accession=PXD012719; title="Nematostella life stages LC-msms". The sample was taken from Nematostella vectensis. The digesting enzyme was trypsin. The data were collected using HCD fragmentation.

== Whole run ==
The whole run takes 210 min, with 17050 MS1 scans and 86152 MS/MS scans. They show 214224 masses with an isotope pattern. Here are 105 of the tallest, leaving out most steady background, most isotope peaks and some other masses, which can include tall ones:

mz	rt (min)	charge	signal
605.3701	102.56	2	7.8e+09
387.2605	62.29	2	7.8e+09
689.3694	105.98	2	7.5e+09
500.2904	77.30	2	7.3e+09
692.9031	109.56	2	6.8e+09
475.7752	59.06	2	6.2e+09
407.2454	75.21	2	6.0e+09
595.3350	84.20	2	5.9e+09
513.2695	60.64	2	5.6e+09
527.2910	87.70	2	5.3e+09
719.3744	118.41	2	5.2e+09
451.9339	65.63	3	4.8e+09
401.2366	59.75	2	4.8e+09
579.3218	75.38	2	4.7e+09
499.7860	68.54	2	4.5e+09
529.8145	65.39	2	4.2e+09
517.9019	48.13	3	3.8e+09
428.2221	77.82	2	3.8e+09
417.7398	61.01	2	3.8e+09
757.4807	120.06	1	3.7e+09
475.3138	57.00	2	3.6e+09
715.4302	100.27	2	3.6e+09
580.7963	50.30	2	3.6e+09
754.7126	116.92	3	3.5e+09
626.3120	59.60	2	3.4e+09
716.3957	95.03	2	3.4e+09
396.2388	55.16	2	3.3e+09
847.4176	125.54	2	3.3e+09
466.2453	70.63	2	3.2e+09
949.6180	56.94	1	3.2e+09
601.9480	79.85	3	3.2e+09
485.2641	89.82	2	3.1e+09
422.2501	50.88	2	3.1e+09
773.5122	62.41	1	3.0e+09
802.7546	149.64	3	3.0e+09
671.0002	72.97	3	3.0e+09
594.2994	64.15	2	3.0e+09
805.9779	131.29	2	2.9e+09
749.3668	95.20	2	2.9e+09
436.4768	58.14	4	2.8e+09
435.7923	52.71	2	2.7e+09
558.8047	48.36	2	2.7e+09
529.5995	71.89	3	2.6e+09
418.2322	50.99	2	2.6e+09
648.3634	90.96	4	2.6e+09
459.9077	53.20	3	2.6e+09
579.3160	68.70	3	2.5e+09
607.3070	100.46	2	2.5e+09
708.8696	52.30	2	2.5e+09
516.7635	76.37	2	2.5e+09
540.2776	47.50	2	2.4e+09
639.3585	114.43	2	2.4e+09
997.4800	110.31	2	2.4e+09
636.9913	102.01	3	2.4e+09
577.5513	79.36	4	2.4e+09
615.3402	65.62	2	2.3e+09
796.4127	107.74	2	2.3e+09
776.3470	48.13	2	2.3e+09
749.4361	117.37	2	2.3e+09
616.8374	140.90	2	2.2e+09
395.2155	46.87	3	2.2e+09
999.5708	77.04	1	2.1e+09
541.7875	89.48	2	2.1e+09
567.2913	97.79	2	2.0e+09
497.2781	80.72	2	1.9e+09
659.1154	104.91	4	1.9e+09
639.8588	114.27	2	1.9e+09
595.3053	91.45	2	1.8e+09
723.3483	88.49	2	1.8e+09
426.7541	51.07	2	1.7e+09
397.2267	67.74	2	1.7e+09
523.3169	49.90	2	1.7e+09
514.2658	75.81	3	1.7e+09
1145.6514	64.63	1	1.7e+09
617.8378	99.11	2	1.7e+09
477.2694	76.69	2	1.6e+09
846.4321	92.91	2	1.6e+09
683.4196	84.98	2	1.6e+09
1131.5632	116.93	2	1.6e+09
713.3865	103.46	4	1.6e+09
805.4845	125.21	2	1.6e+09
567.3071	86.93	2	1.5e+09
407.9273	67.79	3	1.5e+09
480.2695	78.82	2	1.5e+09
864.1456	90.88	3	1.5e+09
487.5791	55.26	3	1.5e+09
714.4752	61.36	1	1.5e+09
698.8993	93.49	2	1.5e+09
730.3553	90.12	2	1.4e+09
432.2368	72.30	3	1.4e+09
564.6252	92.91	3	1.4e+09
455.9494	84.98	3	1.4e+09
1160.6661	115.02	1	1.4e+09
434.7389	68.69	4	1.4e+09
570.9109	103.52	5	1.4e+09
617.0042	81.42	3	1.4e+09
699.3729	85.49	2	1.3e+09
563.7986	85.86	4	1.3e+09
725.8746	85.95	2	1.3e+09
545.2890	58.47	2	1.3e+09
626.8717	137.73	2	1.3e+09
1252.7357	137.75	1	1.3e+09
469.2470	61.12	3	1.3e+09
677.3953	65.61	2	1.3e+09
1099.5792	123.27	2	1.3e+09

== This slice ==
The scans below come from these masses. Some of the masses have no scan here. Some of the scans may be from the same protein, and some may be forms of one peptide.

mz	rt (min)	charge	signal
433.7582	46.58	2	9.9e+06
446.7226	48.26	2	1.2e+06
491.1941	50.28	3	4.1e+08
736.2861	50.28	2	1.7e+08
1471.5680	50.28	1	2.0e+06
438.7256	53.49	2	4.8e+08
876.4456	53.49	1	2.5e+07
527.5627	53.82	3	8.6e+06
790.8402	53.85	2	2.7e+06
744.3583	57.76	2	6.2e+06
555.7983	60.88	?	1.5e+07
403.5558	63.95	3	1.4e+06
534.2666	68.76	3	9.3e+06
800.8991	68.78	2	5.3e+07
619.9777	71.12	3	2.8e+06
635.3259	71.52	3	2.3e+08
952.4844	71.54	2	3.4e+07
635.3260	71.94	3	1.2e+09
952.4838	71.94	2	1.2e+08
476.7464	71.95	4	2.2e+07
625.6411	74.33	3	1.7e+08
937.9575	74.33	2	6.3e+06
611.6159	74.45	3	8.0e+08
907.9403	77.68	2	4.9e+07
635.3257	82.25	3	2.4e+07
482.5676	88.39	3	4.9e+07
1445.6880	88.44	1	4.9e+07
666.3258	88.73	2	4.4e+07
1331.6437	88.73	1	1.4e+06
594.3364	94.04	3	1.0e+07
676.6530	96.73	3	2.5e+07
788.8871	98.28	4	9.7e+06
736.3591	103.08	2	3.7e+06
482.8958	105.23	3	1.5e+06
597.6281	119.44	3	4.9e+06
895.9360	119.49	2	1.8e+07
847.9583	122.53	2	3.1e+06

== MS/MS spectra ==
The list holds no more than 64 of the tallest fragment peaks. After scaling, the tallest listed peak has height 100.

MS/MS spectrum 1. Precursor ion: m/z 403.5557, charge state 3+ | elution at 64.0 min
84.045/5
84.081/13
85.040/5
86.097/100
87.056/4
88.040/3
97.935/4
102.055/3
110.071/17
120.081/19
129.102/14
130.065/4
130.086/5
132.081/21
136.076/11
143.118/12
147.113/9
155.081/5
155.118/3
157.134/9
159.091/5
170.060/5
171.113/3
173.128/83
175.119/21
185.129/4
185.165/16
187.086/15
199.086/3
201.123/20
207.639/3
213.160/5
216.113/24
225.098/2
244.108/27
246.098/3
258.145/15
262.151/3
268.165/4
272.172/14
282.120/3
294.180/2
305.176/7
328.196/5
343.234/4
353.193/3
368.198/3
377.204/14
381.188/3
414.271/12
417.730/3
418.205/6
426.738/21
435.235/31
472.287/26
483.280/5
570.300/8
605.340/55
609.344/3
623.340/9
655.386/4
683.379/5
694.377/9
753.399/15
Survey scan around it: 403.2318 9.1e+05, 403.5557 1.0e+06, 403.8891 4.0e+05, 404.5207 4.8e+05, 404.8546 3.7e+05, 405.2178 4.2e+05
Explained peaks:
- y1, 175.119
- y4, 472.287
- y5, 609.344
- y5²⁺, 305.176
- y7, 753.399
- y7²⁺, 377.204
- y8²⁺, 426.738
- y9²⁺, 483.280
- b2, 244.108
- y7-H2O²⁺, 368.198
- y8-H2O²⁺, 417.730
- a2, 216.113
- GSH internal, 282.120
- VGSH internal, 381.188
- HPSL internal, 435.235
- imm L/I, 86.097
- imm H, 110.071
- imm W, 159.091
Rank 1: GWIVGSHPSLR [high]
From: UMOD/GP2/OIT3-like D8C domain-containing protein (NEMVEDRAFT_v1g200164, A7RPI2)

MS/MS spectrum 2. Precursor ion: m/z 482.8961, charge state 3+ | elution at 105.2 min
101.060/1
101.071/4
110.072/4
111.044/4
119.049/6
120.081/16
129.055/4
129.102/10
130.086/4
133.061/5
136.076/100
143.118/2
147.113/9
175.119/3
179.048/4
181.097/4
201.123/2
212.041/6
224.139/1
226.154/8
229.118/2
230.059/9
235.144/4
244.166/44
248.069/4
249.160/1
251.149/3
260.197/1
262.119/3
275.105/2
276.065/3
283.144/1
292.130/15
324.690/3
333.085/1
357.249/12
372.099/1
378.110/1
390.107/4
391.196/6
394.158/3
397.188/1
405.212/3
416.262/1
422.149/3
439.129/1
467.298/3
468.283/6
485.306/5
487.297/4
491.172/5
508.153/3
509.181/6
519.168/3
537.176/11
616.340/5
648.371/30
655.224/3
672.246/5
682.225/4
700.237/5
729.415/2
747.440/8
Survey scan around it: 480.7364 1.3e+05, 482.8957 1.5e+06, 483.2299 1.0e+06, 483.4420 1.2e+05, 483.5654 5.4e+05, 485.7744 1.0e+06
Explained peaks:
- y1, 147.113
- y2, 244.166
- y3, 357.249
- y4, 485.306
- y5, 648.371
- y5²⁺, 324.690
- y6, 747.440
- b2, 276.065
- b3, 333.085
- b4, 390.107
- b5, 537.176
- b6, 700.237
- y1-H2O, 129.102
- y1-NH3, 130.086
- y2-H2O, 226.154
- y4-H2O, 467.298
- y4-NH3, 468.283
- b4-H2O, 372.099
- b5-H2O, 519.168
- b6-H2O, 682.225
- a2, 248.069
- a5, 509.181
- a6, 672.246
- GGF internal, 262.119
- YQ internal, 292.130
- VYQ internal, 391.196
- YQL internal, 405.212
- C(cam)GGF internal, 422.149
- imm Q, 101.071
- imm F, 120.081
- imm Y, 136.076
Rank 1: N(deam)C(cam)GGFYVYQLPK [high]
From: UMOD/GP2/OIT3-like D8C domain-containing protein (NEMVEDRAFT_v1g200164, A7RPI2)

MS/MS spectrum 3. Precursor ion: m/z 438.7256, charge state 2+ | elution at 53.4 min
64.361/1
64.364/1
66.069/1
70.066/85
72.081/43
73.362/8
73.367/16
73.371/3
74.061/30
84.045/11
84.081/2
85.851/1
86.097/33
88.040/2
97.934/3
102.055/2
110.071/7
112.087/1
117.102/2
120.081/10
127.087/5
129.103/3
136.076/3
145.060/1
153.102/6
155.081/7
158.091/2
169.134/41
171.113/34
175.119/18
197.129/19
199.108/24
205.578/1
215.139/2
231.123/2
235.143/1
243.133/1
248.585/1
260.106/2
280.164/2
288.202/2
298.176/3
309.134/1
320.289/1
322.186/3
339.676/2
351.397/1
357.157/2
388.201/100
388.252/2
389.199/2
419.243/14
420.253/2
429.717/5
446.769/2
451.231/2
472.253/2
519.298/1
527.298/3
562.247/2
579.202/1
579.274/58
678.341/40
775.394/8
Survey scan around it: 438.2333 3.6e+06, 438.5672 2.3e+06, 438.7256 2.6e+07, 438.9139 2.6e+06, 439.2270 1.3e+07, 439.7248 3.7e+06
Explained peaks:
- y1, 175.119
- y2, 288.202
- y3, 419.243
- y4, 579.274
- y5, 678.341
- y5²⁺, 339.676
- y6, 775.394
- y6²⁺, 388.201
- b2, 199.108
- b3, 298.176
- y1-NH3, 158.091
- y4-NH3, 562.247
- b3-H2O, 280.164
- a1, 74.061
- a2, 171.113
- parent-H2O²⁺, 429.717
- PV-CO internal, 169.134
- PV internal, 197.129
- VC(cam) internal, 260.106
- PVC(cam) internal, 357.157
- imm P, 70.066
- imm V, 72.081
- imm L/I, 86.097
- imm R-NH3, 112.087
Rank 1: TPVC(cam)MLR [high]
From: UMOD/GP2/OIT3-like D8C domain-containing protein (NEMVEDRAFT_v1g200164, A7RPI2)

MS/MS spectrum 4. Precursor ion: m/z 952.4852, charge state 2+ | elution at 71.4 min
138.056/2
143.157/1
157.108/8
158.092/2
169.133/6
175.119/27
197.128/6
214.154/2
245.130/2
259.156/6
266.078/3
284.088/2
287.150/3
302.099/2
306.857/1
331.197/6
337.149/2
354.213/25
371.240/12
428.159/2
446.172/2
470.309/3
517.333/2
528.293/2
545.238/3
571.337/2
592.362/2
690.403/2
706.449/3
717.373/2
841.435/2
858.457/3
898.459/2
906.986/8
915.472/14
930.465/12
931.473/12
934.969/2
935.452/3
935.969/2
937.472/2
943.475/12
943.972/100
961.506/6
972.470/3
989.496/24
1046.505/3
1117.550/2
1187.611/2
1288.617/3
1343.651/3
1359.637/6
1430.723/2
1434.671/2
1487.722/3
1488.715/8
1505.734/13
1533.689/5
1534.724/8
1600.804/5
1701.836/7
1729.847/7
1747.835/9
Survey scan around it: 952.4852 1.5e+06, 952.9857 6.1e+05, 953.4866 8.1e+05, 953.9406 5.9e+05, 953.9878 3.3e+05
Explained peaks:
- y1, 175.119
- y3, 371.240
- y4, 470.309
- y6, 717.373
- y8, 915.472
- y9, 1046.505
- y10, 1117.550
- y12, 1288.617
- y13, 1359.637
- y15, 1487.722
- y16, 1600.804
- y17, 1747.835
- b9, 858.457
- b10, 989.496
- b12, 1187.611
- b14, 1434.671
- b17, 1729.847
- y1-H2O, 157.108
- y1-NH3, 158.092
- y3-NH3, 354.213
- y8-NH3, 898.459
- b2-NH3, 287.150
- b5-NH3, 528.293
- b9-NH3, 841.435
- b10-NH3, 972.470
- a10, 961.506
- parent-H2O²⁺, 943.475
- parent-NH3²⁺, 943.972
- VP-CO internal, 169.133
- VP internal, 197.128
- PTSC(cam) internal, 446.172
- PTSC(cam)V internal, 545.238
Rank 1: RFLGAAGNAMPTSC(cam)VPVR [high]
From: UMOD/GP2/OIT3-like D8C domain-containing protein (NEMVEDRAFT_v1g200164, A7RPI2)

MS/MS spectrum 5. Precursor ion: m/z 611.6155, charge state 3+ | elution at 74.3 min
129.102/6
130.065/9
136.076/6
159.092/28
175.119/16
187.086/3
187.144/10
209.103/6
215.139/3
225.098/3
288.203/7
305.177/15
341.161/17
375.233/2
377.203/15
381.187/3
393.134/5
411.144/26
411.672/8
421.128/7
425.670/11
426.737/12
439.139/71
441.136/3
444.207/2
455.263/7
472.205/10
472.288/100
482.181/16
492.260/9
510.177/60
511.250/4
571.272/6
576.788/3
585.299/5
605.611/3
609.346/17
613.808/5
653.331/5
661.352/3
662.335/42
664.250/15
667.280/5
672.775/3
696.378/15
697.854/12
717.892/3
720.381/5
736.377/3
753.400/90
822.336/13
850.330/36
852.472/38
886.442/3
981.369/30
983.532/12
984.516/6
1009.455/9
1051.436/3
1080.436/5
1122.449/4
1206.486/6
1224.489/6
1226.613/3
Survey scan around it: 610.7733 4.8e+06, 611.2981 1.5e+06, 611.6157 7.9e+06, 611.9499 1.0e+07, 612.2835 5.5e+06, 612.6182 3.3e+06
Explained peaks:
- y1, 175.119
- y2, 288.203
- y3, 375.233
- y4, 472.288
- y5, 609.346
- y5²⁺, 305.177
- y6, 696.378
- y7, 753.400
- y7²⁺, 377.203
- y8, 852.472
- y8²⁺, 426.737
- y9²⁺, 492.260
- y10²⁺, 585.299
- y11, 1226.613
- y11²⁺, 613.808
- y12²⁺, 662.335
- y13²⁺, 697.854
- b4, 439.139
- b5, 510.177
- b7, 664.250
- b8, 850.330
- b8²⁺, 425.670
- b9, 981.369
- b10, 1080.436
- b12, 1224.489
- y4-NH3, 455.263
- y7-NH3, 736.377
- y10-NH3²⁺, 576.788
- y12-H2O²⁺, 653.331
- b4-H2O, 421.128
- b9-H2O²⁺, 482.181
- b12-H2O, 1206.486
- a4, 411.144
- a8, 822.336
- parent-H2O³⁺, 605.611
- HA internal, 209.103
- SH internal, 225.098
- PGW internal, 341.161
- VGSH internal, 381.187
- PGWM internal, 472.205
- PGWMV internal, 571.272
- imm W, 159.092
Rank 1: C(pyrocam)GTHAPGWMVGSHPSLR [medium]
From: UMOD/GP2/OIT3-like D8C domain-containing protein (NEMVEDRAFT_v1g200164, A7RPI2), if the peptide is right

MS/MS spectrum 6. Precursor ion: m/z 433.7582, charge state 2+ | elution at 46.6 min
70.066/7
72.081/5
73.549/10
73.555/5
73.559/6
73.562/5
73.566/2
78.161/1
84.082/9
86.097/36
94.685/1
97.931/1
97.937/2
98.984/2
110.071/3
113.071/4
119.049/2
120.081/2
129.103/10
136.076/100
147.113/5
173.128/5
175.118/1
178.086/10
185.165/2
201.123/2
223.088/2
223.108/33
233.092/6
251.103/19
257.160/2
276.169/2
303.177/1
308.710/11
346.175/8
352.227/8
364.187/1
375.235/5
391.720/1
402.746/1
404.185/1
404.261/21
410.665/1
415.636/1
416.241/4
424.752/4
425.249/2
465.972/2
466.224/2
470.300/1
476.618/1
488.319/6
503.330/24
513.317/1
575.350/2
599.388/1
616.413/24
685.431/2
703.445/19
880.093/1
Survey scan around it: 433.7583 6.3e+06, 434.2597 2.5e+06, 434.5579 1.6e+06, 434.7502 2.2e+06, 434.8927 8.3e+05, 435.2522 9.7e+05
Explained peaks:
- y1, 147.113
- y3, 404.261
- y4, 503.330
- y5, 616.413
- y5²⁺, 308.710
- y6, 703.445
- y6²⁺, 352.227
- b2, 251.103
- b3, 364.187
- y1-H2O, 129.103
- y5-NH3, 599.388
- y6-H2O, 685.431
- b2-H2O, 233.092
- b3-H2O, 346.175
- a2, 223.108
- parent-H2O²⁺, 424.752
- parent-NH3²⁺, 425.249
- SL-CO internal, 173.128
- SL internal, 201.123
- imm V, 72.081
- imm K-NH3, 84.082
- imm L/I, 86.097
- imm Y, 136.076
Rank 1: YSLVTRK [high]
From: UMOD/GP2/OIT3-like D8C domain-containing protein (NEMVEDRAFT_v1g200164, A7RPI2)

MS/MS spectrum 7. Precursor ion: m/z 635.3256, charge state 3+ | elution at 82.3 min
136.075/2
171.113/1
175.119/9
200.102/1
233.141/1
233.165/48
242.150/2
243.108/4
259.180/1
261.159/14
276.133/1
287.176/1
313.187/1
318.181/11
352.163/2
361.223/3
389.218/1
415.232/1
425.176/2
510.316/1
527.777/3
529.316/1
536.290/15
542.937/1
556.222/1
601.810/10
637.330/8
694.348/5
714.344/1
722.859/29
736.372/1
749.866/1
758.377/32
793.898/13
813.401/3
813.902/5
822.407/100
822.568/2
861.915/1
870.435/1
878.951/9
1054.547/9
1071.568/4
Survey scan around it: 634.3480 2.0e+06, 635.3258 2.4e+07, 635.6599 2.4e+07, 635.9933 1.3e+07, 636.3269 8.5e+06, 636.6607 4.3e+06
Explained peaks:
- y1, 175.119
- y9, 1071.568
- y9²⁺, 536.290
- y10²⁺, 601.810
- y11²⁺, 637.330
- y12²⁺, 694.348
- y13²⁺, 722.859
- y14²⁺, 758.377
- y15²⁺, 793.898
- y16²⁺, 822.407
- y17²⁺, 878.951
- b2, 261.159
- b3, 318.181
- b4, 389.218
- y4-NH3, 510.316
- y9-NH3, 1054.547
- y9-NH3²⁺, 527.777
- y13-NH3²⁺, 714.344
- y14-NH3²⁺, 749.866
- y16-H2O²⁺, 813.401
- y16-NH3²⁺, 813.902
- y17-NH3²⁺, 870.435
- a2, 233.165
- a4, 361.223
- LG internal, 171.113
- GAA internal, 200.102
- LGA internal, 242.150
- AGN internal, 243.108
- LGAA internal, 313.187
Rank 1: FLGAAGNAMPTSC(cam)VPVRR [high]
From: UMOD/GP2/OIT3-like D8C domain-containing protein (NEMVEDRAFT_v1g200164, A7RPI2)

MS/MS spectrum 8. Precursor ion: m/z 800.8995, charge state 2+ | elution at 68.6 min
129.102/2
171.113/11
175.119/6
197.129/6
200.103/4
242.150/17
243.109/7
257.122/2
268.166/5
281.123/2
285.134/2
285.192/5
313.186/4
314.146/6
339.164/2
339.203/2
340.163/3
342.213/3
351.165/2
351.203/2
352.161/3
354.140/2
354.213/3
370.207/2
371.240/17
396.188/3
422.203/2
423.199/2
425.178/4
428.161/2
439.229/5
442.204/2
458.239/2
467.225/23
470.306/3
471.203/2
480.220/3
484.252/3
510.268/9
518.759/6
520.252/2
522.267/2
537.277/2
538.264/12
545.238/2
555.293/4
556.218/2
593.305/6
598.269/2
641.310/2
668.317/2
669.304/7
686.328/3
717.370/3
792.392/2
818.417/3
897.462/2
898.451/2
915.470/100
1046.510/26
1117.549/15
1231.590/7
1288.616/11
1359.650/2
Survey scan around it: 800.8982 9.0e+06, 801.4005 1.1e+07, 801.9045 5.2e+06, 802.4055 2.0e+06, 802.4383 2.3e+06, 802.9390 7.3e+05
Relative to scan 4, the neutral mass is about 303.17 Da lighter. Shared peaks include scan 4's y3, y4, y6, y8, y9, y10, y12 and y13. Moved by the same mass: that scan's b9 to 555.293 (b7 here), b10 to 686.328 (b8 here).
Explained peaks:
- y1, 175.119
- y3, 371.240
- y4, 470.306
- y6, 717.370
- y7, 818.417
- y8, 915.470
- y8²⁺, 458.239
- y9, 1046.510
- y10, 1117.549
- y11, 1231.590
- y12, 1288.616
- y13, 1359.650
- b2, 171.113
- b3, 242.150
- b4, 313.186
- b5, 370.207
- b6, 484.252
- b7, 555.293
- b8, 686.328
- y3-NH3, 354.213
- y8-H2O, 897.462
- y8-NH3, 898.451
- b6-NH3, 467.225
- b7-H2O, 537.277
- b7-NH3, 538.264
- b8-H2O, 668.317
- b8-NH3, 669.304
- a4, 285.192
- a5, 342.213
- parent-NH3²⁺, 792.392
- VP internal, 197.129
- GAA internal, 200.103
- AGN internal, 243.109
- GAAG internal, 257.122
- AAGN internal, 314.146
- PTSC(cam)V internal, 545.238
Rank 1: LGAAGNAMPTSC(cam)VPVR [high]
From: UMOD/GP2/OIT3-like D8C domain-containing protein (NEMVEDRAFT_v1g200164, A7RPI2)

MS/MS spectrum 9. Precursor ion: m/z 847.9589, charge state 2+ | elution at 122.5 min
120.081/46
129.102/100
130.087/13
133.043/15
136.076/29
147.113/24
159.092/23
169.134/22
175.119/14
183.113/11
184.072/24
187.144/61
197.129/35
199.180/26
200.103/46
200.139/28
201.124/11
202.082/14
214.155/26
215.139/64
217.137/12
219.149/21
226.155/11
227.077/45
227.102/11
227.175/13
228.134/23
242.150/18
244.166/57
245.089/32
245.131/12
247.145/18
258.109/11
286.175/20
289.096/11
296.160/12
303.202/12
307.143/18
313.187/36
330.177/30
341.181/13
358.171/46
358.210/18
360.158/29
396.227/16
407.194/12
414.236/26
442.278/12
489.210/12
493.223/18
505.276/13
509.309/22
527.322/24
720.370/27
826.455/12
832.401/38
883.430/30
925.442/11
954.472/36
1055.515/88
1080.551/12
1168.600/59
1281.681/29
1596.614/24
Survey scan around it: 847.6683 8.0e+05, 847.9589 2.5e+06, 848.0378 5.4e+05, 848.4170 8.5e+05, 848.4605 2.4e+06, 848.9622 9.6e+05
Explained peaks:
- y1, 147.113
- y2, 244.166
- y3, 358.210
- y4, 505.276
- y6, 720.370
- y7, 883.430
- y8, 954.472
- y9, 1055.515
- y10, 1168.600
- y11, 1281.681
- b2, 215.139
- b3, 286.175
- b4, 414.236
- b5, 527.322
- y1-H2O, 129.102
- y1-NH3, 130.087
- y2-H2O, 226.155
- y3-NH3, 341.181
- b2-H2O, 197.129
- b4-H2O, 396.227
- b5-H2O, 509.309
- a2, 187.144
- LI-CO internal, 199.180
- AQ internal, 200.103
- QL-CO internal, 214.155
- LI internal, 227.175
- QL internal, 242.150
- LAQ internal, 313.187
- imm F, 120.081
- imm Y, 136.076
Rank 1: TLAQLITAYSQFNPK [high]
From: Signal recognition particle subunit SRP72 (NEMVEDRAFT_v1g85930, A7RLD9)

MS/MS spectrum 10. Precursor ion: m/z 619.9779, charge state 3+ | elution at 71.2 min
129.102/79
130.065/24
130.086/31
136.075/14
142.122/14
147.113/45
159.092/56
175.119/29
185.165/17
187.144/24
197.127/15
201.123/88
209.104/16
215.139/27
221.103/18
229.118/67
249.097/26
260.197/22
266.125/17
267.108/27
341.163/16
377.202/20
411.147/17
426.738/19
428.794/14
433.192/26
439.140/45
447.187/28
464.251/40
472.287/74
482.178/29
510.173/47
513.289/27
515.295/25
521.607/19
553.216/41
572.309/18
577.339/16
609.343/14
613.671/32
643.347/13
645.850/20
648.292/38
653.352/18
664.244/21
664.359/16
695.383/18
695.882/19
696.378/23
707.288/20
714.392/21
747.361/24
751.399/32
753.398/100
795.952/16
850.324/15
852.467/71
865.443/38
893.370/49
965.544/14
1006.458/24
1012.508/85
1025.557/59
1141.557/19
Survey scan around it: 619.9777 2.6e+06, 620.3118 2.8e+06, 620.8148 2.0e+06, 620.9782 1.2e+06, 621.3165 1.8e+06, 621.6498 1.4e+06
Explained peaks:
- y1, 175.119
- y4, 472.287
- y5, 609.343
- y6, 696.378
- y7, 753.398
- y7²⁺, 377.202
- y8, 852.467
- y8²⁺, 426.738
- y9, 965.544
- y12²⁺, 653.352
- b4, 482.178
- b5, 553.216
- b7, 707.288
- b8, 893.370
- b8²⁺, 447.187
- b9, 1006.458
- imm W, 159.092
Rank 1: (+26)-C(cam)GTHAPGWIVGSHPSLR [low]
From: UMOD/GP2/OIT3-like D8C domain-containing protein (NEMVEDRAFT_v1g200164, A7RPI2), if the peptide is right

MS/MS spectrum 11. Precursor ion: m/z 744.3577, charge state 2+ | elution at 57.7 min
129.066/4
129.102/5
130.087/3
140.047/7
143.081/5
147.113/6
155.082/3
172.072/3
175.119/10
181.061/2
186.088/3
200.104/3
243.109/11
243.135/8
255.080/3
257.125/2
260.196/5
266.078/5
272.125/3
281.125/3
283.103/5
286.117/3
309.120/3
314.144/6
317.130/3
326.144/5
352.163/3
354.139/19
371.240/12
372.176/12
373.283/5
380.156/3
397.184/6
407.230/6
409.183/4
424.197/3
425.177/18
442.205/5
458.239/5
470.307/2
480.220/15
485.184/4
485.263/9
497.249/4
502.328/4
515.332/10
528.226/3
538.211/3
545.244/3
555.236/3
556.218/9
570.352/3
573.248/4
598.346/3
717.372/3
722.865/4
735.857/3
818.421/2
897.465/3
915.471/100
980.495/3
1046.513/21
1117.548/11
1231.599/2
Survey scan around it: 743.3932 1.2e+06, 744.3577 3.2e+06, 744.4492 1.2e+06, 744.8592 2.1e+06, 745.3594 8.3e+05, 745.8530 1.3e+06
Against scan 8, this peptide measures about 113.08 Da lighter. Shared peaks include scan 8's y4, y6, y7, y8, y8²⁺, y9, y10 and y11. Moved by the same mass: scan 8's b3 to 129.066 (b2 here), b4 to 200.104 (b3 here), b5 to 257.125 (b4 here), b7 to 442.205 (b6 here), b8 to 573.248 (b7 here).
Explained peaks:
- y1, 175.119
- y3, 371.240
- y4, 470.307
- y6, 717.372
- y7, 818.421
- y8, 915.471
- y8²⁺, 458.239
- y9, 1046.513
- y10, 1117.548
- y11, 1231.599
- b2, 129.066
- b3, 200.104
- b4, 257.125
- b6, 442.205
- b7, 573.248
- y8-H2O, 897.465
- b5-NH3, 354.139
- b6-H2O, 424.197
- b6-NH3, 425.177
- b7-H2O, 555.236
- b7-NH3, 556.218
- AA internal, 143.081
- GN internal, 172.072
- NA internal, 186.088
- AGN internal, 243.109
- AAGN internal, 314.144
- NAM internal, 317.130
- PTSC(cam)V internal, 545.244
Rank 1: GAAGNAMPTSC(cam)VPVR [high]
From: UMOD/GP2/OIT3-like D8C domain-containing protein (NEMVEDRAFT_v1g200164, A7RPI2)

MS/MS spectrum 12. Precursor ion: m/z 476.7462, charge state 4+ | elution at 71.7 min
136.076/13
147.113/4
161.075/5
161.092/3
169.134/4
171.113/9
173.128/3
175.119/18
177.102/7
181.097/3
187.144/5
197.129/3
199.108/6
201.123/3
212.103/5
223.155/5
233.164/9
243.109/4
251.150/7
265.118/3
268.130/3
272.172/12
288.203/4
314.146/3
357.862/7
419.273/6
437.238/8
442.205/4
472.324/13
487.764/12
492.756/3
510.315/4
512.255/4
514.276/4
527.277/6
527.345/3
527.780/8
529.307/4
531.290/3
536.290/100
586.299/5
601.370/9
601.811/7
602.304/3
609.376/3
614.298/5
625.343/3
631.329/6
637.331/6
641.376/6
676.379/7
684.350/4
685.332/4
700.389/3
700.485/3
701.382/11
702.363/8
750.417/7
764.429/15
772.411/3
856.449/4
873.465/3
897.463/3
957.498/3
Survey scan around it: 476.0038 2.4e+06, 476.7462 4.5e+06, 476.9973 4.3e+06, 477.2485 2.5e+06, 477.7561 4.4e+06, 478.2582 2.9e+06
The same neutral mass as scan 7, at another charge, but 11 min earlier. The peaks in common include that scan's y1, y9²⁺, y10²⁺ and y11²⁺.
Explained peaks:
- y1, 175.119
- y4, 527.345
- y7, 873.465
- y7²⁺, 437.238
- y8²⁺, 487.764
- y9²⁺, 536.290
- y9³⁺, 357.862
- y10²⁺, 601.811
- y11²⁺, 637.331
- y17³⁺, 586.299
- b7, 631.329
- b8, 702.363
- y4-NH3, 510.315
- y5-NH3, 609.376
- y7-NH3, 856.449
- y8-NH3, 957.498
- y9-H2O²⁺, 527.277
- y9-NH3²⁺, 527.780
- b7-NH3, 614.298
- b8-H2O, 684.350
- b8-NH3, 685.332
- a2, 233.164
- VP-CO internal, 169.134
- LG internal, 171.113
- PT-H2O internal, 181.097
- VP internal, 197.129
- PT internal, 199.108
- AGN internal, 243.109
- AAGN internal, 314.146
Rank 1: FLGAAGNAMPTSC(cam)VPVRR [fairly high]
From: UMOD/GP2/OIT3-like D8C domain-containing protein (NEMVEDRAFT_v1g200164, A7RPI2)

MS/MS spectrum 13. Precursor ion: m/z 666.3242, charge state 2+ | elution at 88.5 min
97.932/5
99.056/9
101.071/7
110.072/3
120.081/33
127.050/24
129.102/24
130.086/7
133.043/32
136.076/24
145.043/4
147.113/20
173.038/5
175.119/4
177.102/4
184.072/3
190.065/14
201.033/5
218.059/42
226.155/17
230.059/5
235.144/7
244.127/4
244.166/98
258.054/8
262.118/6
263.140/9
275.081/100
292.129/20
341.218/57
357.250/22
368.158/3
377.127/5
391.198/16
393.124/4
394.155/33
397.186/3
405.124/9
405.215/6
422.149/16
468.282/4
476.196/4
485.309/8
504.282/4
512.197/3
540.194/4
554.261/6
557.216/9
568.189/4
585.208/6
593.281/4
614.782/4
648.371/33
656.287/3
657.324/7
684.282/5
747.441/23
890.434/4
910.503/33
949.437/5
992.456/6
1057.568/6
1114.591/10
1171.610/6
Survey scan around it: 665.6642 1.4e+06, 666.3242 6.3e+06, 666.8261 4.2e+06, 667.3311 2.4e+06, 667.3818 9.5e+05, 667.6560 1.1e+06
Against scan 2, this peptide measures about 115.03 Da lighter. Recurring here: that scan's y1, y2, y3, y4, y5 and y6. Shifted by that mass: that scan's b4 to 275.081 (b3 here), b5 to 422.149 (b4 here), b6 to 585.208 (b5 here).
Explained peaks:
- y1, 147.113
- y2, 244.166
- y3, 357.250
- y4, 485.309
- y5, 648.371
- y6, 747.441
- y7, 910.503
- y8, 1057.568
- y9, 1114.591
- y10, 1171.610
- b2, 218.059
- b3, 275.081
- b4, 422.149
- b5, 585.208
- b6, 684.282
- y1-H2O, 129.102
- y1-NH3, 130.086
- y2-H2O, 226.155
- y4-NH3, 468.282
- a1, 133.043
- a2, 190.065
- a4, 394.155
- a5, 557.216
- a6, 656.287
- parent-H2O²⁺, 657.324
- YV-CO internal, 235.144
- GGF internal, 262.118
- YV internal, 263.140
- YQ internal, 292.129
- GFY internal, 368.158
- VYQ internal, 391.198
- YQL internal, 405.215
- VYQL internal, 504.282
- YVYQ internal, 554.261
- imm Q, 101.071
- imm F, 120.081
- imm Y, 136.076
Rank 1: C(cam)GGFYVYQLPK [high]
From: UMOD/GP2/OIT3-like D8C domain-containing protein (NEMVEDRAFT_v1g200164, A7RPI2)

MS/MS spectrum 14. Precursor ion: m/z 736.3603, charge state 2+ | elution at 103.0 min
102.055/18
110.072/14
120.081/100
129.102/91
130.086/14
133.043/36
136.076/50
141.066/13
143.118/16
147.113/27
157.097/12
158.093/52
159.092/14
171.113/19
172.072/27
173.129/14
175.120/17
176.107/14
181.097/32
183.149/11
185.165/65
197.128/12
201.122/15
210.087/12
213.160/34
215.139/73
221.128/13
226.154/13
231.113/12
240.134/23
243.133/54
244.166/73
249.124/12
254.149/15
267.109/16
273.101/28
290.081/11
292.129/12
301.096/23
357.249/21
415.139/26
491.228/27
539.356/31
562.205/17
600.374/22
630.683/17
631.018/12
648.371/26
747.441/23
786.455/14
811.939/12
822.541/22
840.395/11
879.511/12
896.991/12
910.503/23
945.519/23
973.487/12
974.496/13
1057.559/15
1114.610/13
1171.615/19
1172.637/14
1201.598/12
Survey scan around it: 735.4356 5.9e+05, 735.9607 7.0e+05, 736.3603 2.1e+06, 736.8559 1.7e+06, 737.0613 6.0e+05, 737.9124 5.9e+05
Against scan 2, this peptide measures about 25.04 Da heavier. Shared peaks include that scan's y1, y2, y3, y5 and y6. Moved by the same mass: that scan's b2 to 301.096, b4 to 415.139, b5 to 562.205.
Explained peaks:
- y1, 147.113
- y2, 244.166
- y3, 357.249
- y5, 648.371
- y6, 747.441
- y7, 910.503
- y10, 1171.615
- b1, 141.066
- b2, 301.096
- b4, 415.139
- b5, 562.205
- y1-H2O, 129.102
- y1-NH3, 130.086
- y2-H2O, 226.154
- a2, 273.101
- imm F, 120.081
- imm C(cam), 133.043
- imm Y, 136.076
Rank 1: (+26)-NC(cam)GGFYVYQLPK [fairly high]
From: UMOD/GP2/OIT3-like D8C domain-containing protein (NEMVEDRAFT_v1g200164, A7RPI2)

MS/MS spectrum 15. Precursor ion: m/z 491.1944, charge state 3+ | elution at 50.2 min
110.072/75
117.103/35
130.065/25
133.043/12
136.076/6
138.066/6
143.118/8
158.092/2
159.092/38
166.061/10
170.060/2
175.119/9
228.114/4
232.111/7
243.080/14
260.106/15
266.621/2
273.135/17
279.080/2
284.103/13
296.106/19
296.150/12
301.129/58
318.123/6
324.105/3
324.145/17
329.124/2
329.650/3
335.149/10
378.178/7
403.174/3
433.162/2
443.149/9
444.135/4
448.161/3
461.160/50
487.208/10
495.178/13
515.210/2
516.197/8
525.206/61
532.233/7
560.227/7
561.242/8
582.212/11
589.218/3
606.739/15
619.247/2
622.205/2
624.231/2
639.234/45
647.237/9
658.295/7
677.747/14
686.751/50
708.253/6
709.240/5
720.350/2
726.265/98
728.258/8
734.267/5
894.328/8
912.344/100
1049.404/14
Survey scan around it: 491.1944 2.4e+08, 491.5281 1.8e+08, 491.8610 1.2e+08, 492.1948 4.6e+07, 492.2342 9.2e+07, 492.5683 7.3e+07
Explained peaks:
- y1, 175.119
- y2, 335.149
- y3, 495.178
- y4, 582.212
- y5, 639.234
- y6, 726.265
- y7, 912.344
- y8, 1049.404
- y8²⁺, 525.206
- y9²⁺, 606.739
- y10²⁺, 686.751
- b2, 260.106
- b4, 560.227
- y1-NH3, 158.092
- y2-NH3, 318.123
- y5-NH3, 622.205
- y6-H2O, 708.253
- y6-NH3, 709.240
- y7-H2O, 894.328
- y7-NH3²⁺, 448.161
- y8-H2O²⁺, 516.197
- y10-H2O²⁺, 677.747
- a2, 232.111
- a4, 532.233
- YH-CO internal, 273.135
- HW-CO internal, 296.150
- YH internal, 301.129
- HW internal, 324.145
- C(cam)YH internal, 461.160
- YHW internal, 487.208
- C(cam)YHW internal, 647.237
- imm H, 110.072
- imm C(cam), 133.043
- imm Y, 136.076
- imm W, 159.092
Rank 1: VC(cam)YHWSGSC(cam)C(cam)R [high]
From: UMOD/GP2/OIT3-like D8C domain-containing protein (NEMVEDRAFT_v1g200164, A7RPI2)

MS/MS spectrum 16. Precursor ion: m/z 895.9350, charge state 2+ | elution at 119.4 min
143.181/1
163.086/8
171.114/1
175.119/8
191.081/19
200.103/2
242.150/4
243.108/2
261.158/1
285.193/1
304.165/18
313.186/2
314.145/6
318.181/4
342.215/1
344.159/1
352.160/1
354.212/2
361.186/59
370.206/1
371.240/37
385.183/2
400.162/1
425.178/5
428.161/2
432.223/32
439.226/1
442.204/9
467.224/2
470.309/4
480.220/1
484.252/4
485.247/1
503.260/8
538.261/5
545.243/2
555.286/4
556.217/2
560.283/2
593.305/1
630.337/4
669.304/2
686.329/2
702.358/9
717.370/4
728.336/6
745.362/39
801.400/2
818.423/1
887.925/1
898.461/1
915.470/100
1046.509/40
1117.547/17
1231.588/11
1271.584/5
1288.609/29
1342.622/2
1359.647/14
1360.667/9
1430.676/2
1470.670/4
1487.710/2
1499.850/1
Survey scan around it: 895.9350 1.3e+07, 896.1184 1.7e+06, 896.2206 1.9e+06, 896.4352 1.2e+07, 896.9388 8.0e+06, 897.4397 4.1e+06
Relative to scan 4, the neutral mass is about 113.10 Da lighter. Recurring here: that scan's y4, y6, y8, y9, y10, y12, y13 and y15. Moved by the same mass: scan 4's b9 to 745.362 (b8 here).
Explained peaks:
- y1, 175.119
- y3, 371.240
- y4, 470.309
- y5, 630.337
- y6, 717.370
- y7, 818.423
- y8, 915.470
- y9, 1046.509
- y10, 1117.547
- y11, 1231.588
- y12, 1288.609
- y13, 1359.647
- y14, 1430.676
- y15, 1487.710
- b1, 191.081
- b2, 304.165
- b3, 361.186
- b4, 432.223
- b5, 503.260
- b6, 560.283
- b8, 745.362
- y3-NH3, 354.212
- y12-NH3, 1271.584
- y13-NH3, 1342.622
- y15-NH3, 1470.670
- b5-H2O, 485.247
- b8-NH3, 728.336
- a1, 163.086
- LG internal, 171.114
- GAA internal, 200.103
- LGA internal, 242.150
- AGN internal, 243.108
- LGAA internal, 313.186
- AAGN internal, 314.145
Rank 1: (carb)-FLGAAGNAMPTSC(cam)VPVR [fairly high]
From: UMOD/GP2/OIT3-like D8C domain-containing protein (NEMVEDRAFT_v1g200164, A7RPI2)

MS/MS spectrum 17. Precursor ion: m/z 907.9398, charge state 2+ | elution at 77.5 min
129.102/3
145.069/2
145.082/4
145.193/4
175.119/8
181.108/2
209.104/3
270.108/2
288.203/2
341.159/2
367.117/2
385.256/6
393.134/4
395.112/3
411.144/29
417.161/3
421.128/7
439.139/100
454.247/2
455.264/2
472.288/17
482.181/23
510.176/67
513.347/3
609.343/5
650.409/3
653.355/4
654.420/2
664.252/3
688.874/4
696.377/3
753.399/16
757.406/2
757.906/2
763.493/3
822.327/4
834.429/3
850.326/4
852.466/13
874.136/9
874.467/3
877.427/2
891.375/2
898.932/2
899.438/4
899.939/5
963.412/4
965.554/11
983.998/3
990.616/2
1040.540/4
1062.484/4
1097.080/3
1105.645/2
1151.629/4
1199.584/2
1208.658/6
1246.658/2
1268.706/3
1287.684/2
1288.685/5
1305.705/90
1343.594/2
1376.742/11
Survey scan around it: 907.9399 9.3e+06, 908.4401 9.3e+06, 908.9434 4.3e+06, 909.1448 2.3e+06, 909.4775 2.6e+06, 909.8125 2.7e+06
Compared with scan 1, this peptide measures about 606.22 Da heavier. The peaks in common include scan 1's y1, y4, y5 and y7. Moved by the same mass: that scan's b2 to 850.326 (b8 here).
Explained peaks:
- y1, 175.119
- y2, 288.203
- y4, 472.288
- y5, 609.343
- y6, 696.377
- y7, 753.399
- y8, 852.466
- y9, 965.554
- y10, 1151.629
- y11, 1208.658
- y12, 1305.705
- y12²⁺, 653.355
- y13, 1376.742
- y13²⁺, 688.874
- y14²⁺, 757.406
- b4, 439.139
- b5, 510.176
- b7, 664.252
- b8, 850.326
- b9, 963.412
- b10, 1062.484
- b13, 1343.594
- y4-NH3, 455.264
- y12-H2O, 1287.684
- y12-NH3, 1288.685
- b4-H2O, 421.128
- a4, 411.144
- a5, 482.181
- parent-H2O²⁺, 898.932
- HA-CO internal, 181.108
- HA internal, 209.104
- PGW internal, 341.159
- PGWI internal, 454.247
- y14²⁺ 13C, 757.906
- parent-H2O²⁺ 13C, 899.438
- parent-H2O²⁺ 13C2, 899.939
Rank 1: C(pyrocam)GTHAPGWIVGSHPSLR [medium]
From: UMOD/GP2/OIT3-like D8C domain-containing protein (NEMVEDRAFT_v1g200164, A7RPI2), if the peptide is right

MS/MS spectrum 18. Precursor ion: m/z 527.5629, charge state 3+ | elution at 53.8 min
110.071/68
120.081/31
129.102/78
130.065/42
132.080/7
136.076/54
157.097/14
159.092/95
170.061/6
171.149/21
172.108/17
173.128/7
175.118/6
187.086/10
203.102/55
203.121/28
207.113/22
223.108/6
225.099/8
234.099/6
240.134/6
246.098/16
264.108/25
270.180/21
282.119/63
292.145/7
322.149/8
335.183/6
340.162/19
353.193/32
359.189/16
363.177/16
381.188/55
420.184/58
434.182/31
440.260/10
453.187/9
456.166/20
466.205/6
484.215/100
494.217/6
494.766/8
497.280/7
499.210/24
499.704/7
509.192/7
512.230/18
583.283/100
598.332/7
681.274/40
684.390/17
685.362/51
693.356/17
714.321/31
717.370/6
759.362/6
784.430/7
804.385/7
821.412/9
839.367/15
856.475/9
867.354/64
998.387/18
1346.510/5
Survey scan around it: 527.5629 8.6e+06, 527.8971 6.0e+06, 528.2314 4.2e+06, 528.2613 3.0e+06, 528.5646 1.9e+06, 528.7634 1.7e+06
Explained peaks:
- y2, 203.102
- y3, 340.162
- y5, 484.215
- y6, 583.283
- y6²⁺, 292.145
- y7, 714.321
- b4, 456.166
- b5²⁺, 264.108
- b7, 681.274
- b8, 867.354
- b8²⁺, 434.182
- b9, 998.387
- b9²⁺, 499.704
- y3-H2O, 322.149
- y5-H2O, 466.205
- b5-H2O, 509.192
- a8, 839.367
- VG-CO internal, 129.102
- VG internal, 157.097
- SH internal, 225.099
- GSH internal, 282.119
- HAPG internal, 363.177
- VGSH internal, 381.188
- imm H, 110.071
- imm W, 159.092
Rank 1: C(cam)GTHAPGWMVGSHPS [high]
From: UMOD/GP2/OIT3-like D8C domain-containing protein (NEMVEDRAFT_v1g200164, A7RPI2)

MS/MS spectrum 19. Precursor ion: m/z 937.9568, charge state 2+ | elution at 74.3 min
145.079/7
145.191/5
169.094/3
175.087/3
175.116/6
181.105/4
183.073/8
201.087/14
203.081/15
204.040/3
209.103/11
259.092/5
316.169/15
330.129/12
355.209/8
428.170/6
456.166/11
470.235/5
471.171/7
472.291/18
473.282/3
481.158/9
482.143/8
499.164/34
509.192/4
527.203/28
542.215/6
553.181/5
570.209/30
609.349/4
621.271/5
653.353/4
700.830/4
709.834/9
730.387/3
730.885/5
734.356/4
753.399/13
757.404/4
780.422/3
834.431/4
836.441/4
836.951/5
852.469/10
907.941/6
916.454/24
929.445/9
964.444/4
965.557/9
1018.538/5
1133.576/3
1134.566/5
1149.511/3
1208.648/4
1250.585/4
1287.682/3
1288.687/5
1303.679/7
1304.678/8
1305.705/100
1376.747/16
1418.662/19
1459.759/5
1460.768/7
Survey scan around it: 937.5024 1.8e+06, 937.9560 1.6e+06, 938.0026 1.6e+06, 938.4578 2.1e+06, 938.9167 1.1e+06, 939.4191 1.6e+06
Compared with scan 1, this peptide measures about 666.25 Da heavier. Recurring here: that scan's y1, y4, y5 and y7.
Explained peaks:
- y1, 175.116
- y4, 472.291
- y5, 609.349
- y7, 753.399
- y8, 852.469
- y9, 965.557
- y11, 1208.648
- y12, 1305.705
- y12²⁺, 653.353
- y13, 1376.747
- y14²⁺, 757.404
- y16²⁺, 836.441
- b1, 204.040
- b4, 499.164
- b5, 570.209
- y12-H2O, 1287.682
- y12-NH3, 1288.687
- b4-H2O, 481.158
- a5, 542.215
- parent-NH3²⁺, 929.445
- HA internal, 209.103
Rank 1: (carb)-C(cam)GTHAPGWIVGSHPSLR [fairly high]
From: UMOD/GP2/OIT3-like D8C domain-containing protein (NEMVEDRAFT_v1g200164, A7RPI2)

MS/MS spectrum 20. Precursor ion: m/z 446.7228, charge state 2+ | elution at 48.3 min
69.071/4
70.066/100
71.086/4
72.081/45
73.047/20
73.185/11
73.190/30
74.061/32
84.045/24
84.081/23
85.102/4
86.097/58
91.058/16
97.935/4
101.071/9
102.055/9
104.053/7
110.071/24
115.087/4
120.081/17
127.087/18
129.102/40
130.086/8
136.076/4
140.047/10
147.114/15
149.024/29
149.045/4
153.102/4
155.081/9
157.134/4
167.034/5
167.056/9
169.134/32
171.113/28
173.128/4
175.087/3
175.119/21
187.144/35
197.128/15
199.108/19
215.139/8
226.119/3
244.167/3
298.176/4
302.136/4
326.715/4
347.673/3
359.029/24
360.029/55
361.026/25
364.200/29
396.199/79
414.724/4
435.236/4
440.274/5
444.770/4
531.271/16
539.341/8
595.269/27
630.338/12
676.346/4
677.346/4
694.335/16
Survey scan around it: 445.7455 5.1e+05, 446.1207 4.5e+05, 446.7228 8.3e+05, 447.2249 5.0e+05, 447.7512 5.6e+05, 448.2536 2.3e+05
Relative to scan 3, the neutral mass is about 15.99 Da heavier. Recurring here: that scan's b2, b3 and y1. Shifted by that mass, divided by the ion's charge: scan 3's y3 to 435.236, y4 to 595.269, y5 to 694.335, y5²⁺ to 347.673, y6²⁺ to 396.199.
Explained peaks:
- y1, 175.119
- y3, 435.236
- y4, 595.269
- y5, 694.335
- y5²⁺, 347.673
- y6²⁺, 396.199
- b2, 199.108
- b3, 298.176
- y4-CH4SO, 531.271
- y5-CH4SO, 630.338
- y6-CH4SO²⁺, 364.200
- a1, 74.061
- a2, 171.113
- parent-CH4SO²⁺, 414.724
- PV-CO internal, 169.134
- PV internal, 197.128
- imm P, 70.066
- imm V, 72.081
- imm L/I, 86.097
- imm M, 104.053
Rank 1: TPVC(cam)M(ox)LR [high]
From: UMOD/GP2/OIT3-like D8C domain-containing protein (NEMVEDRAFT_v1g200164, A7RPI2)

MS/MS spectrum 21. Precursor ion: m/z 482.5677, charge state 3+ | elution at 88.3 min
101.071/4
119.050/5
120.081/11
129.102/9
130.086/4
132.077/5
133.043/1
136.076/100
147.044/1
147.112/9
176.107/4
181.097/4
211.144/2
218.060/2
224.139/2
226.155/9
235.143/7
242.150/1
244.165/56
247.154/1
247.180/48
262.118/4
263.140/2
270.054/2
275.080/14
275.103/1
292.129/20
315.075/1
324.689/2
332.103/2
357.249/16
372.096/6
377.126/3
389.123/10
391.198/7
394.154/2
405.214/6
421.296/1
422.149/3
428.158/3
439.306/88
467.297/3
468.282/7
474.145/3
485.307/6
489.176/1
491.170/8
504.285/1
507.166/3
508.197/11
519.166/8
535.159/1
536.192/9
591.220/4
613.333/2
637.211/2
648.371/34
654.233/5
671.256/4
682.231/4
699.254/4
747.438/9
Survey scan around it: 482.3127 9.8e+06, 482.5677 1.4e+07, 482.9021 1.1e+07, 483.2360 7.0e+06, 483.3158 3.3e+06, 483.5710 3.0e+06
Relative to scan 2, this peptide measures about 0.99 Da lighter. Shared peaks include scan 2's y1, y2, y3, y4, y5, y5²⁺ and y6. Moved by the same mass: that scan's b2 to 275.080, b3 to 332.103, b4 to 389.123, b5 to 536.192, b6 to 699.254.
Explained peaks:
- y1, 147.112
- y2, 244.165
- y3, 357.249
- y4, 485.307
- y5, 648.371
- y5²⁺, 324.689
- y6, 747.438
- b2, 275.080
- b3, 332.103
- b4, 389.123
- b5, 536.192
- b6, 699.254
- y1-H2O, 129.102
- y1-NH3, 130.086
- y2-H2O, 226.155
- y4-H2O, 467.297
- y4-NH3, 468.282
- b3-NH3, 315.075
- b4-NH3, 372.096
- b5-NH3, 519.166
- b6-NH3, 682.231
- a5, 508.197
- a6, 671.256
- LP internal, 211.144
- C(cam)G internal, 218.060
- YV-CO internal, 235.143
- QL internal, 242.150
- GGF internal, 262.118
- YV internal, 263.140
- YQ internal, 292.129
- VYQ internal, 391.198
- YQL internal, 405.214
- C(cam)GGF internal, 422.149
- imm Q, 101.071
- imm F, 120.081
- imm C(cam), 133.043
- imm Y, 136.076
Rank 1: NC(cam)GGFYVYQLPK [high]
From: UMOD/GP2/OIT3-like D8C domain-containing protein (NEMVEDRAFT_v1g200164, A7RPI2)

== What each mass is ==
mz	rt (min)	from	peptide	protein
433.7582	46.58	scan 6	YSLVTRK	UMOD/GP2/OIT3-like D8C domain-containing protein (A7RPI2)
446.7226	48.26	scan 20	TPVC(cam)M(ox)LR	UMOD/GP2/OIT3-like D8C domain-containing protein (A7RPI2)
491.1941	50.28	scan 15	VC(cam)YHWSGSC(cam)C(cam)R	UMOD/GP2/OIT3-like D8C domain-containing protein (A7RPI2)
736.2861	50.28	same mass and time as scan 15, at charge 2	VC(cam)YHWSGSC(cam)C(cam)R	UMOD/GP2/OIT3-like D8C domain-containing protein (A7RPI2)
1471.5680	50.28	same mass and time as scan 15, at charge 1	VC(cam)YHWSGSC(cam)C(cam)R	UMOD/GP2/OIT3-like D8C domain-containing protein (A7RPI2)
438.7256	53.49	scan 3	TPVC(cam)MLR	UMOD/GP2/OIT3-like D8C domain-containing protein (A7RPI2)
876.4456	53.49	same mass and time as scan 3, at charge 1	TPVC(cam)MLR	UMOD/GP2/OIT3-like D8C domain-containing protein (A7RPI2)
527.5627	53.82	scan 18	C(cam)GTHAPGWMVGSHPS	UMOD/GP2/OIT3-like D8C domain-containing protein (A7RPI2)
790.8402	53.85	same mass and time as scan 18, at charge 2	C(cam)GTHAPGWMVGSHPS	UMOD/GP2/OIT3-like D8C domain-containing protein (A7RPI2)
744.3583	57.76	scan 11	GAAGNAMPTSC(cam)VPVR	UMOD/GP2/OIT3-like D8C domain-containing protein (A7RPI2)
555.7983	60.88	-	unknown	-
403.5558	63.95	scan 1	GWIVGSHPSLR	UMOD/GP2/OIT3-like D8C domain-containing protein (A7RPI2)
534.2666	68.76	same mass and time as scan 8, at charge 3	LGAAGNAMPTSC(cam)VPVR	UMOD/GP2/OIT3-like D8C domain-containing protein (A7RPI2)
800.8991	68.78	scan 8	LGAAGNAMPTSC(cam)VPVR	UMOD/GP2/OIT3-like D8C domain-containing protein (A7RPI2)
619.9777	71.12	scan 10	(+26)-C(cam)GTHAPGWIVGSHPSLR (only a guess)	UMOD/GP2/OIT3-like D8C domain-containing protein (A7RPI2), if the peptide is right
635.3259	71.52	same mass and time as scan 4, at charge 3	RFLGAAGNAMPTSC(cam)VPVR	UMOD/GP2/OIT3-like D8C domain-containing protein (A7RPI2)
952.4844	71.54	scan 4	RFLGAAGNAMPTSC(cam)VPVR	UMOD/GP2/OIT3-like D8C domain-containing protein (A7RPI2)
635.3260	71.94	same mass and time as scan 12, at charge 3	FLGAAGNAMPTSC(cam)VPVRR	UMOD/GP2/OIT3-like D8C domain-containing protein (A7RPI2)
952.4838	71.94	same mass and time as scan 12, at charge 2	FLGAAGNAMPTSC(cam)VPVRR	UMOD/GP2/OIT3-like D8C domain-containing protein (A7RPI2)
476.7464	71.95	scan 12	FLGAAGNAMPTSC(cam)VPVRR	UMOD/GP2/OIT3-like D8C domain-containing protein (A7RPI2)
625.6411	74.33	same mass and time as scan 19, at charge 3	(carb)-C(cam)GTHAPGWIVGSHPSLR	UMOD/GP2/OIT3-like D8C domain-containing protein (A7RPI2)
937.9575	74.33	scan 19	(carb)-C(cam)GTHAPGWIVGSHPSLR	UMOD/GP2/OIT3-like D8C domain-containing protein (A7RPI2)
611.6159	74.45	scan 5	C(pyrocam)GTHAPGWMVGSHPSLR (uncertain)	UMOD/GP2/OIT3-like D8C domain-containing protein (A7RPI2), if the peptide is right
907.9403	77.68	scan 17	C(pyrocam)GTHAPGWIVGSHPSLR (uncertain)	UMOD/GP2/OIT3-like D8C domain-containing protein (A7RPI2), if the peptide is right
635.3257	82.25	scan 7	FLGAAGNAMPTSC(cam)VPVRR	UMOD/GP2/OIT3-like D8C domain-containing protein (A7RPI2)
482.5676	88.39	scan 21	NC(cam)GGFYVYQLPK	UMOD/GP2/OIT3-like D8C domain-containing protein (A7RPI2)
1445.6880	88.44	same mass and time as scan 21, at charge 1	NC(cam)GGFYVYQLPK	UMOD/GP2/OIT3-like D8C domain-containing protein (A7RPI2)
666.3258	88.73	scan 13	C(cam)GGFYVYQLPK	UMOD/GP2/OIT3-like D8C domain-containing protein (A7RPI2)
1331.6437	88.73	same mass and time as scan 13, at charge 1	C(cam)GGFYVYQLPK	UMOD/GP2/OIT3-like D8C domain-containing protein (A7RPI2)
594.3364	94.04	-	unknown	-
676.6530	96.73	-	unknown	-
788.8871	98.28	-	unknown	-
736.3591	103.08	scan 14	(+26)-NC(cam)GGFYVYQLPK	UMOD/GP2/OIT3-like D8C domain-containing protein (A7RPI2)
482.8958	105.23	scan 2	N(deam)C(cam)GGFYVYQLPK	UMOD/GP2/OIT3-like D8C domain-containing protein (A7RPI2)
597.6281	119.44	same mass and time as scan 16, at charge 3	(carb)-FLGAAGNAMPTSC(cam)VPVR	UMOD/GP2/OIT3-like D8C domain-containing protein (A7RPI2)
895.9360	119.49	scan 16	(carb)-FLGAAGNAMPTSC(cam)VPVR	UMOD/GP2/OIT3-like D8C domain-containing protein (A7RPI2)
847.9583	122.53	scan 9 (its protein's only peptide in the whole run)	TLAQLITAYSQFNPK	Signal recognition particle subunit SRP72 (A7RLD9) (rests on one peptide)

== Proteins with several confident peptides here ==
- Scans 1, 2, 3, 4, 6, 7, 8, 11, 12, 13, 14, 15, 16, 18, 19, 20 and 21: 13 peptides of UMOD/GP2/OIT3-like D8C domain-containing protein (NEMVEDRAFT_v1g200164, A7RPI2). These scans cover residues 310-344, 353-364, 421-454 and 495-501 of its 507 residues. Scans 5, 10 and 17 may belong here too.